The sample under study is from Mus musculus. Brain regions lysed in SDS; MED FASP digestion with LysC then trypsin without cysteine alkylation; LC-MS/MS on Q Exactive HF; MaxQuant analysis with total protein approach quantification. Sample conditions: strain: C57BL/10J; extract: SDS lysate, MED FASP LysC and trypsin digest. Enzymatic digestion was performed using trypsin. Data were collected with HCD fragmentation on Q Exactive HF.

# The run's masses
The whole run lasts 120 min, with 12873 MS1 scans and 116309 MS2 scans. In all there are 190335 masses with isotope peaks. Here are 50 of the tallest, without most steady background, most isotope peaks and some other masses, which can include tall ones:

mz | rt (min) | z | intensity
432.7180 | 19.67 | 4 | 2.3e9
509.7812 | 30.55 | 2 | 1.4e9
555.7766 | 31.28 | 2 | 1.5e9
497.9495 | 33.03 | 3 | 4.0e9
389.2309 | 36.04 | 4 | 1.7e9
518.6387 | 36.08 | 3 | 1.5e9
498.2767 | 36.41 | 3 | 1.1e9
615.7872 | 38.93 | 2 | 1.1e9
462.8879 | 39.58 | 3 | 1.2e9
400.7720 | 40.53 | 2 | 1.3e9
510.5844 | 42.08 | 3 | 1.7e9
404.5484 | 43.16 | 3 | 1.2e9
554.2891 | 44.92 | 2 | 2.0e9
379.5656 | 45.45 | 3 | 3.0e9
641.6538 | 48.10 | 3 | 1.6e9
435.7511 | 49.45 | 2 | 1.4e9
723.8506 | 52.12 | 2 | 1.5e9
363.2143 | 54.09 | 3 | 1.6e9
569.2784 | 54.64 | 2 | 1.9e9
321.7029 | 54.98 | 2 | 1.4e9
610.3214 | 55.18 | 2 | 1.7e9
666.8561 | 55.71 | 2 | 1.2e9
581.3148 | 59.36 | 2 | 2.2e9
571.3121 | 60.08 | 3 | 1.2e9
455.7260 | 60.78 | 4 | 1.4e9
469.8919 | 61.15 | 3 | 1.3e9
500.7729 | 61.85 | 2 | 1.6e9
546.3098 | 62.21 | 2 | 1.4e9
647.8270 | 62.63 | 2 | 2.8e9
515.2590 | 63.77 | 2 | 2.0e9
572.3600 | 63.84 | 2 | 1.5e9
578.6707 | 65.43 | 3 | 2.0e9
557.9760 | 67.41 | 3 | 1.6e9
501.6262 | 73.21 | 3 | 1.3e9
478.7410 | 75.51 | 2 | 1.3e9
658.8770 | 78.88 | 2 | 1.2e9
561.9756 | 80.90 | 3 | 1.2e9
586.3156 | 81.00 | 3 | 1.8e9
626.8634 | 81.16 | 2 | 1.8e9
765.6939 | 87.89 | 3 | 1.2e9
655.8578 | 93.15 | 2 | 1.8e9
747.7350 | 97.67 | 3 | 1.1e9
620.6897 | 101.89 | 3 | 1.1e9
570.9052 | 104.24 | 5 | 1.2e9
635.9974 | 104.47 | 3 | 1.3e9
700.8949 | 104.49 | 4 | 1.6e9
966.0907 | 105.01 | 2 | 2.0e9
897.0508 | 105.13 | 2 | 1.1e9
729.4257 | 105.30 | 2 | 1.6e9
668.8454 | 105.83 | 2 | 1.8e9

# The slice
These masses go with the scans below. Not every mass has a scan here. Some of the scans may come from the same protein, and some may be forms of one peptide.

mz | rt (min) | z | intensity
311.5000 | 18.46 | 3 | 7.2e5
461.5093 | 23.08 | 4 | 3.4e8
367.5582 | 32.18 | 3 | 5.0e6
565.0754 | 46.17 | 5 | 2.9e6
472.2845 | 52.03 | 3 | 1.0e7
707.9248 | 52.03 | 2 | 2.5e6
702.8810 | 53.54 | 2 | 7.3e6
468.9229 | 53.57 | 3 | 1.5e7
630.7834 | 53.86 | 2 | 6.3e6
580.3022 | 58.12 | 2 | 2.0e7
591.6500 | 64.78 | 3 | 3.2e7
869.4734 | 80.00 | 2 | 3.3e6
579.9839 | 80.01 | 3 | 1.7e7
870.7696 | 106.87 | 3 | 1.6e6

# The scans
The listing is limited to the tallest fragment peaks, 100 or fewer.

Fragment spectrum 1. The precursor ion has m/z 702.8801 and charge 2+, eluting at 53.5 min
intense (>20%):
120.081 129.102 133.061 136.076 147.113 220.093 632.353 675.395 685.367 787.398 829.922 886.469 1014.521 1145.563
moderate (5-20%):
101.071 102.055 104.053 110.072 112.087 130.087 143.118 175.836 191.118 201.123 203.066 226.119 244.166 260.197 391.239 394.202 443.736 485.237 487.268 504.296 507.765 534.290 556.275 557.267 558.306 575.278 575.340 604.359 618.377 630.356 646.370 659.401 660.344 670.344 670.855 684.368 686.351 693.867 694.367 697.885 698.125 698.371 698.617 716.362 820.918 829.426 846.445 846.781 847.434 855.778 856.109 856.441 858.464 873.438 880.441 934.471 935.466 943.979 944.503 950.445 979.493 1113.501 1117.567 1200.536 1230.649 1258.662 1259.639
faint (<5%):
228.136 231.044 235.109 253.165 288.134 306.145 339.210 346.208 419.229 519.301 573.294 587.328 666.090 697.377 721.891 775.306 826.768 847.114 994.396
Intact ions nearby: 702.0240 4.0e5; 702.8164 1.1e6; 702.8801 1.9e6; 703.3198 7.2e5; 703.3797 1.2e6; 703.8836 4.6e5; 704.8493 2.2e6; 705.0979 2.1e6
Fragment annotation:
147.113 y1
260.197 y2
391.239 y3
519.301 y4
716.362 b6
787.398 b7
394.202 b7 2+
886.469 b8
443.736 b8 2+
1014.521 b9
507.765 b9 2+
1145.563 b10
573.294 b10 2+
1258.662 b11
129.102 y1-H2O
130.087 y1-NH3
1230.649 y11-H2O
339.210 b3-H2O
1117.567 a10
693.867 precursor-H2O 2+
694.367 precursor-NH3 2+
101.071 immonium Q
102.055 immonium E
104.053 immonium M
112.087 immonium R-NH3
Proposed peptide: RTVETEAVQMLK
Reliability: 0.99
Runners-up: none
Source protein: Serine/threonine-protein phosphatase 2A 56 kDa regulatory subunit (Ppp2r5d, Q7TNL5)

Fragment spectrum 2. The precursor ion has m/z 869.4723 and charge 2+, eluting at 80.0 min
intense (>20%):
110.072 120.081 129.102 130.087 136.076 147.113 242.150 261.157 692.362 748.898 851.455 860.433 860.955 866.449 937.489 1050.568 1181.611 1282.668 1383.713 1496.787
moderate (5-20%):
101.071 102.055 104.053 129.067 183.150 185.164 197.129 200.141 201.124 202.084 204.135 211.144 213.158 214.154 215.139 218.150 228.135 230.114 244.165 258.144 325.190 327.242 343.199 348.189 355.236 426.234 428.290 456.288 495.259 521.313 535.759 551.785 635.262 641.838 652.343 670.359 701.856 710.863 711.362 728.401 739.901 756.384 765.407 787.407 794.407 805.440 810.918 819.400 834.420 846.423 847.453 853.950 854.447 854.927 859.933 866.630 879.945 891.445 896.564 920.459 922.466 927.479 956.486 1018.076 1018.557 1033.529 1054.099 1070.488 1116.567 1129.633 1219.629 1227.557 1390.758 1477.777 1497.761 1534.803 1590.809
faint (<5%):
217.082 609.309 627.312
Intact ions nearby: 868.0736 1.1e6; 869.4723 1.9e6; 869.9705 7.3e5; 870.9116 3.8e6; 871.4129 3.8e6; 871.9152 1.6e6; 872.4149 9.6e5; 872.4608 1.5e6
Fragment annotation:
147.113 y1
204.135 y2
261.157 y3
348.189 y4
495.259 y5
609.309 y6
765.407 y7
866.449 y8
937.489 y9
1050.568 y10
1181.611 y11
1282.668 y12
641.838 y12 2+
1383.713 y13
692.362 y13 2+
1496.787 y14
748.898 y14 2+
805.440 y15 2+
129.067 b2
242.150 b3
355.236 b4
456.288 b5
1129.633 b11
1390.758 b13
1477.777 b14
1534.803 b15
129.102 y1-H2O
130.087 y1-NH3
920.459 y9-NH3
1033.529 y10-NH3
739.901 y14-H2O 2+
670.359 b7-H2O
787.407 b16-H2O 2+
101.071 a2
214.154 a3
327.242 a4
428.290 a5
860.955 precursor-NH3 2+
197.129 LT-H2O internal
202.084 SGG internal
215.139 LT internal
104.053 immonium M
120.081 immonium F
Proposed peptide: GAILTTMLATRNFSGGK
Reliability: 0.99
Runners-up: none
Source protein: Calcium/calmodulin-dependent protein kinase type II subunit alpha (Camk2a, P11798)

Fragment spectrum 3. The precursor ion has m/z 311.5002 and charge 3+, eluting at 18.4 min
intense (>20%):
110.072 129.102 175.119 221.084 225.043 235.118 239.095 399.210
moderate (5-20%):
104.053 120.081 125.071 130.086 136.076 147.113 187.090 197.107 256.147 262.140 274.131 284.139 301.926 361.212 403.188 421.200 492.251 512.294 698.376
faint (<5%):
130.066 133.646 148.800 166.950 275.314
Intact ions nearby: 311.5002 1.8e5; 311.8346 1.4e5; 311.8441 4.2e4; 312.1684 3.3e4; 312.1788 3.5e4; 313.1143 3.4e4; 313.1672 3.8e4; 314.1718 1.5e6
Fragment annotation:
175.119 y1
399.210 y3
512.294 y4
698.376 y5
235.118 b2
421.200 b3
403.188 b3-H2O
256.147 PW-CO internal
284.139 PW internal
110.072 immonium H
Proposed peptide: HPWISHR
Reliability: 0.95
Runners-up: none
Source protein: Calcium/calmodulin-dependent protein kinase type II subunit alpha (Camk2a, P11798)

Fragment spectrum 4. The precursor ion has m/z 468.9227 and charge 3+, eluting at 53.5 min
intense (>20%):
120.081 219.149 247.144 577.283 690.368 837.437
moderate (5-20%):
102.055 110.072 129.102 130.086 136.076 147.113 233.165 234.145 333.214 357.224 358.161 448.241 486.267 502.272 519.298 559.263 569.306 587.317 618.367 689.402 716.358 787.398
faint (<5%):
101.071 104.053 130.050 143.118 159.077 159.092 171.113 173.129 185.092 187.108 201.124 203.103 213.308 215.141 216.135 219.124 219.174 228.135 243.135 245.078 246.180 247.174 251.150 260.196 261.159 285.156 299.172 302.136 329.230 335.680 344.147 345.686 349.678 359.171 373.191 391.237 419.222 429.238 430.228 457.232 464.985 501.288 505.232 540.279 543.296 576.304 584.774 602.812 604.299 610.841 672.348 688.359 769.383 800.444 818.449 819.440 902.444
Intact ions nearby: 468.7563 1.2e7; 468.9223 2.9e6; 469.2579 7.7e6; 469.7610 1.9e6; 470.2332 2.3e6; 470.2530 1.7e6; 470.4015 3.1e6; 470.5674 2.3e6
The same neutral mass as scan 1, in a different charge state and at about the same time. Shared peaks include scan 1's b6, b7, y1, y2, y3 and y4.
Fragment annotation:
147.113 y1
260.196 y2
391.237 y3
519.298 y4
618.367 y5
689.402 y6
818.449 y7
357.224 b3
486.267 b4
587.317 b5
716.358 b6
787.398 b7
129.102 y1-H2O
130.086 y1-NH3
501.288 y4-H2O
502.272 y4-NH3
569.306 b5-H2O
285.156 b5-H2O 2+
349.678 b6-H2O 2+
769.383 b7-H2O
329.230 a3
688.359 a6
101.071 immonium Q
102.055 immonium E
104.053 immonium M
Proposed peptide: RTVETEAVQMLK
Reliability: 0.99
Runners-up: none
Source protein: Serine/threonine-protein phosphatase 2A 56 kDa regulatory subunit (Ppp2r5d, Q7TNL5)
Likely interfering peptide: VFIEDVSK/2 at m/z 468.76, with y2 234.145, b2 247.144, y3 333.214, y4 448.241, y5 577.283, b5 604.299, y6 690.368, y7 837.437

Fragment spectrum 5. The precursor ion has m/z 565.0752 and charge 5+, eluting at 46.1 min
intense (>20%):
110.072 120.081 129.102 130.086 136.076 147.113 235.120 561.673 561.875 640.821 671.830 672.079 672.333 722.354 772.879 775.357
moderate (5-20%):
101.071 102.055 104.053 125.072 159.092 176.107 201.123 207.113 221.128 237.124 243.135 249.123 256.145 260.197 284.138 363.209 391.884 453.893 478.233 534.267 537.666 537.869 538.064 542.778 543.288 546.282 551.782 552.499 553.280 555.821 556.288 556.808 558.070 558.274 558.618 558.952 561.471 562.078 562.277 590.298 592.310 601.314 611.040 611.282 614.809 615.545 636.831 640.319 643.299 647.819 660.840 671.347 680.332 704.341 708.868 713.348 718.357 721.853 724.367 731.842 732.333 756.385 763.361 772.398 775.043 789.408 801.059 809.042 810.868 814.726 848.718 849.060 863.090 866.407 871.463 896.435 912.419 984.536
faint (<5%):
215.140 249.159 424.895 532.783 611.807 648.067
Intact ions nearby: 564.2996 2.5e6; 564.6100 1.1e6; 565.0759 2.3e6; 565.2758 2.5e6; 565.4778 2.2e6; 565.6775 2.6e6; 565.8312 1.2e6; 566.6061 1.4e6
Fragment annotation:
147.113 y1
260.197 y2
363.209 y3
478.233 y4
546.282 y9 2+
614.809 y10 2+
680.332 y11 2+
453.893 y11 3+
775.357 y13 2+
810.868 y14 2+
763.361 y20 3+
801.059 y21 3+
863.090 y22 3+
537.666 y23 5+
235.120 b2
551.782 b9 2+
601.314 b10 2+
636.831 b11 2+
424.895 b11 3+
731.842 b13 2+
672.333 b17 3+
129.102 y1-H2O
130.086 y1-NH3
542.778 b9-H2O 2+
592.310 b10-H2O 2+
671.347 b12-H2O 2+
671.830 b12-NH3 2+
561.471 precursor-H2O 5+
561.673 precursor-NH3 5+
201.123 IS internal
256.145 PW-CO internal
284.138 PW internal
101.071 immonium Q
102.055 immonium E
104.053 immonium M
110.072 immonium H
159.092 immonium W
537.869 y23 5+ iso1
561.875 precursor-NH3 5+ iso1
562.078 precursor-NH3 5+ iso2
562.277 precursor-NH3 5+ iso3
Proposed peptide: HPWISHRSTVASCMHRQETVDCLK
Reliability: 0.99
Runners-up: none
Source protein: Calcium/calmodulin-dependent protein kinase type II subunit alpha (Camk2a, P11798)

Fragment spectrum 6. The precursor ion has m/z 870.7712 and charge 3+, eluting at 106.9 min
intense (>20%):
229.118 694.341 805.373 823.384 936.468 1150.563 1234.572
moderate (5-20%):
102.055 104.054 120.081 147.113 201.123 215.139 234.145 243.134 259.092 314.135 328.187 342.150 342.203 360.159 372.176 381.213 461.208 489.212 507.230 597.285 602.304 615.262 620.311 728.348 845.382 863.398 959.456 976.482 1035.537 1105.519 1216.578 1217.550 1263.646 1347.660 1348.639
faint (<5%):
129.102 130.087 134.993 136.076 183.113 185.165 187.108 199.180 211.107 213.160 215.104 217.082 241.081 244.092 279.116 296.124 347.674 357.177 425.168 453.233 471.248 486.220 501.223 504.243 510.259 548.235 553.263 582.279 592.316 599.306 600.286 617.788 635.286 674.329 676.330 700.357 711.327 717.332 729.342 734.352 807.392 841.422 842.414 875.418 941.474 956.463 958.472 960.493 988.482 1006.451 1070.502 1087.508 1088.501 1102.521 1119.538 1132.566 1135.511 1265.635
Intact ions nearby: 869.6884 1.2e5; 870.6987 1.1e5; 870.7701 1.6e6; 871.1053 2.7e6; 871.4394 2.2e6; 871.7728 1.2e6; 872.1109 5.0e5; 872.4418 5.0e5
Fragment annotation:
147.113 y1
234.145 y2
381.213 y3
510.259 y4
597.285 y5
694.341 y6
347.674 y6 2+
823.384 y7
936.468 y8
1035.537 y9
1150.563 y10
1263.646 y11
229.118 b2
360.159 b3
507.230 b4
620.311 b5
734.352 b6
863.398 b7
976.482 b8
1105.519 b9
1234.572 b10
1347.660 b11
129.102 y1-H2O
130.087 y1-NH3
676.330 y6-H2O
805.373 y7-H2O
211.107 b2-H2O
342.150 b3-H2O
489.212 b4-H2O
602.304 b5-H2O
717.332 b6-NH3
845.382 b7-H2O
958.472 b8-H2O
959.456 b8-NH3
1087.508 b9-H2O
1088.501 b9-NH3
1217.550 b10-NH3
102.055 a1
201.123 a2
592.316 a5
185.165 VI-CO internal
187.108 DV-CO internal
213.160 VI internal
215.104 DV internal
215.139 EL-CO internal
217.082 SE internal
241.081 EE-H2O internal
243.134 EL internal
244.092 NE internal
259.092 EE internal
279.116 MF internal
296.124 EPS-H2O internal
314.135 EPS internal
328.187 LDV internal
342.203 ILD internal
357.177 LNE internal
372.176 ELE internal
471.248 EILD internal
486.220 NELE internal
501.223 ELEE internal
504.243 FLNE internal
548.235 PSEFS internal
104.054 immonium M
120.081 immonium F
Proposed peptide: EVMFLNELEEILDVIEPSEFSK
Reliability: 0.99
Runners-up: none
Source protein: Serine/threonine-protein phosphatase 2A 56 kDa regulatory subunit (Ppp2r5d, Q7TNL5)

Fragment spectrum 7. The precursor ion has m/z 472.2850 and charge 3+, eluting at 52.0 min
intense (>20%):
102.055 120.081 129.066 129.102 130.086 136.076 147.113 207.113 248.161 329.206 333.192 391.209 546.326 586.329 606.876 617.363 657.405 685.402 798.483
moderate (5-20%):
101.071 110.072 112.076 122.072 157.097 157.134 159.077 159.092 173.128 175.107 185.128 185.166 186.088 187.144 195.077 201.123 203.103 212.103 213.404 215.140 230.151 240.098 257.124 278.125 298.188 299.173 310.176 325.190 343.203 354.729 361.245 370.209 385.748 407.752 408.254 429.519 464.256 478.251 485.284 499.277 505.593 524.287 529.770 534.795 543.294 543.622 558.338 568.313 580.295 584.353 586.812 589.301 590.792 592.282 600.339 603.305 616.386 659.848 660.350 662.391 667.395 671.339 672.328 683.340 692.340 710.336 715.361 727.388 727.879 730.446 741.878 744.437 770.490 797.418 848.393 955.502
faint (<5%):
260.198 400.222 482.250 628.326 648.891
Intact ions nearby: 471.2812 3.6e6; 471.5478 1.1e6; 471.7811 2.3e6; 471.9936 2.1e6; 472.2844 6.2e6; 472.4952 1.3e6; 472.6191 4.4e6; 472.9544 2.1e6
Fragment annotation:
147.113 y1
248.161 y2
361.245 y3
546.326 y5
617.363 y6
730.446 y7
606.876 y12 2+
657.405 y13 2+
203.103 b2
586.329 b6
685.402 b7
343.203 b7 2+
798.483 b8
584.353 b12 2+
129.102 y1-H2O
130.086 y1-NH3
230.151 y2-H2O
600.339 y6-NH3
648.891 y13-NH3 2+
667.395 b7-H2O
175.107 a2
558.338 a6
770.490 a8
129.066 AG internal
157.097 GV internal
157.134 LA-CO internal
185.128 LA internal
186.088 GQ internal
187.144 TL-CO internal
215.140 TL internal
257.124 AGQ internal
299.173 GQL internal
370.209 LAGQ internal
400.222 GQLT internal
101.071 immonium Q
Proposed peptide: TTLRGGVLAGQLTK
Reliability: 0.99
Runners-up: none
Source protein: Lysophosphatidic acid phosphatase type 6 (Acp6, Q8BP40)

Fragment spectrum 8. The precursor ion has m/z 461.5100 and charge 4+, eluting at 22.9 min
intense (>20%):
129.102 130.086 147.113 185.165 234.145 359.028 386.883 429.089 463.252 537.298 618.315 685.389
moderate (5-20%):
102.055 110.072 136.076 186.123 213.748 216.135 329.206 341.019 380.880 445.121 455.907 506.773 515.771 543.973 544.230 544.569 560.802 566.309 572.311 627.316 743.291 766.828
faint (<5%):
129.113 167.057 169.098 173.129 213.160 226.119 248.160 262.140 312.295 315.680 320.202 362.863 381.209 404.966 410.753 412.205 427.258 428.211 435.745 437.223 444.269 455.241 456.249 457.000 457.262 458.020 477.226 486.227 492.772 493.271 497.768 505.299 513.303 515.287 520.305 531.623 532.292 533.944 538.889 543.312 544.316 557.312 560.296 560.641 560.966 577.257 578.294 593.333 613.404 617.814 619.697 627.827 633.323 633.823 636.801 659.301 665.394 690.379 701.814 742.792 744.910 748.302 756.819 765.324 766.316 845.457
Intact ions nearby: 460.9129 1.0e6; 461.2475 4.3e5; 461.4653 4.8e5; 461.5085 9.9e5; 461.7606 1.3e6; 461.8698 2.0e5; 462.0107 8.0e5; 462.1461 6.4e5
Fragment annotation: -
Proposed peptide: none found

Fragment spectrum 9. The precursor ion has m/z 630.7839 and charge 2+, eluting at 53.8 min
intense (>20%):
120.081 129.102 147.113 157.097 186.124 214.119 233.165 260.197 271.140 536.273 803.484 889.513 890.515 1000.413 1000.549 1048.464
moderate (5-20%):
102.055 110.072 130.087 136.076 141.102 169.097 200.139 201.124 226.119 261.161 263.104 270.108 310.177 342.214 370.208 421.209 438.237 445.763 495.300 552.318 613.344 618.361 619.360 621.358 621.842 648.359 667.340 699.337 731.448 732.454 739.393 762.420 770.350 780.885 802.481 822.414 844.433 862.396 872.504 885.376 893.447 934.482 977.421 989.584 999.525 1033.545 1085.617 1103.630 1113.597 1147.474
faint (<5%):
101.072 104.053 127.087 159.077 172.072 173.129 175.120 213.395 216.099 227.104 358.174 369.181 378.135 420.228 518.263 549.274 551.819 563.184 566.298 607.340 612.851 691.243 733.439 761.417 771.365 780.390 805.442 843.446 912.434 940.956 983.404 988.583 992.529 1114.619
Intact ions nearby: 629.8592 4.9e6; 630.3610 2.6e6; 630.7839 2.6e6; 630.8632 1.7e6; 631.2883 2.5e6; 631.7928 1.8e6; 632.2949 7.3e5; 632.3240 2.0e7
Fragment annotation:
147.113 y1
310.177 y2
438.237 y3
566.298 y4
667.340 y5
770.350 y6
885.376 y7
1000.413 y8
1147.474 y9
261.161 b2
129.102 y1-H2O
130.087 y1-NH3
420.228 y3-H2O
421.209 y3-NH3
549.274 y4-NH3
358.174 b3-H2O
233.165 a2
101.072 immonium Q
120.081 immonium F
136.076 immonium Y
Proposed peptide: LFDDCTQQYK
Reliability: 0.99
Runners-up: none
Source protein: Serine/threonine-protein phosphatase 2A 56 kDa regulatory subunit (Ppp2r5d, Q7TNL5)
Likely interfering peptide: GVNVSALSRDIK/2 at m/z 629.86, with b2 157.097, y2 260.197, b3 271.140, b4 370.208, y5 618.361, y7 802.481, y8 889.513, y9 988.583, b10 999.525

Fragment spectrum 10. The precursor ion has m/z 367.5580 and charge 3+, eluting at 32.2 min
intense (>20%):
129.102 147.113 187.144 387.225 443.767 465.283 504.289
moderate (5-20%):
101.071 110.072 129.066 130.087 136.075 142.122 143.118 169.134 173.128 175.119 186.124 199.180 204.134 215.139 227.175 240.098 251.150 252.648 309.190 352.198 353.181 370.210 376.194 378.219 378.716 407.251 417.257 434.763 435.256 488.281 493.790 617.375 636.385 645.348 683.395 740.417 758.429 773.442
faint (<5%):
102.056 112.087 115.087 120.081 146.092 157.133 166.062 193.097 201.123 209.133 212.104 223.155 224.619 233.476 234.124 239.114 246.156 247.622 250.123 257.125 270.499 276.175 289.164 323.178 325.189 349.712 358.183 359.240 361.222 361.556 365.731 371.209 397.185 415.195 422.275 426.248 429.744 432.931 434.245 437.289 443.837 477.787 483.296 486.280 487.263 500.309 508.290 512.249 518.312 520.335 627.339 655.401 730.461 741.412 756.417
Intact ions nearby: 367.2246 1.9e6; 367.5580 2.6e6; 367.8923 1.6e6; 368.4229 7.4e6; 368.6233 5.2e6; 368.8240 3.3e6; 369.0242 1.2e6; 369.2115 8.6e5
Fragment annotation:
147.113 y1
204.134 y2
636.385 y5
773.442 y6
387.225 y6 2+
443.767 y7 2+
500.309 y8 2+
215.139 b2
465.283 b4
129.102 y1-H2O
130.087 y1-NH3
186.124 y2-H2O
756.417 y6-NH3
435.256 y7-NH3 2+
187.144 a2
437.289 a4
361.556 precursor-H2O 3+
199.180 IL-CO internal
223.155 LH-CO internal
227.175 IL internal
251.150 LH internal
407.251 LHR internal
520.335 ILHR internal
110.072 immonium H
112.087 immonium R-NH3
136.075 immonium Y
Proposed peptide: TILHRIYGK
Reliability: 0.98
Runners-up: none
Source protein: Serine/threonine-protein phosphatase 2A 56 kDa regulatory subunit (Ppp2r5d, Q7TNL5)
Likely interfering peptide: QQLLISGGRK/3 at m/z 367.22, with b2 257.125, b3 370.210, y4 417.257, b4 483.296, y5 504.289, y6 617.375, y7 730.461

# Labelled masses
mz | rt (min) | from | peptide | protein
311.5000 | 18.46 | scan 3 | HPWISHR | Camk2a
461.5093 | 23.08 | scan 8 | unlabelled | -
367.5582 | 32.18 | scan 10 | TILHRIYGK | Ppp2r5d
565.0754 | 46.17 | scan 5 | HPWISHRSTVASCMHRQETVDCLK | Camk2a
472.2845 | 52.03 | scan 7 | TTLRGGVLAGQLTK | Acp6
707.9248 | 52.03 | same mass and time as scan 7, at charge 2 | TTLRGGVLAGQLTK | Acp6
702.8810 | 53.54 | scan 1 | RTVETEAVQMLK | Ppp2r5d
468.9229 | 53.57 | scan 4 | RTVETEAVQMLK | Ppp2r5d
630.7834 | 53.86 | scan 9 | LFDDCTQQYK | Ppp2r5d
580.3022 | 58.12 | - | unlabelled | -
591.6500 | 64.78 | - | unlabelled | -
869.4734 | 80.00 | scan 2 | GAILTTMLATRNFSGGK | Camk2a
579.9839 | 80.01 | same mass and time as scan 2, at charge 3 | GAILTTMLATRNFSGGK | Camk2a
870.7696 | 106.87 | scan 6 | EVMFLNELEEILDVIEPSEFSK | Ppp2r5d

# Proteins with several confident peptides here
- Scans 1, 4, 6, 9 and 10: 4 peptides of Serine/threonine-protein phosphatase 2A 56 kDa regulatory subunit (Ppp2r5d, Q7TNL5). These scans cover residues 253-261, 370-391, 473-482 and 542-553 of its 595 residues.
- Scans 2, 3 and 5: 3 peptides of Calcium/calmodulin-dependent protein kinase type II subunit alpha (Camk2a, P11798). These scans cover residues 268-291 and 301-317 of its 478 residues.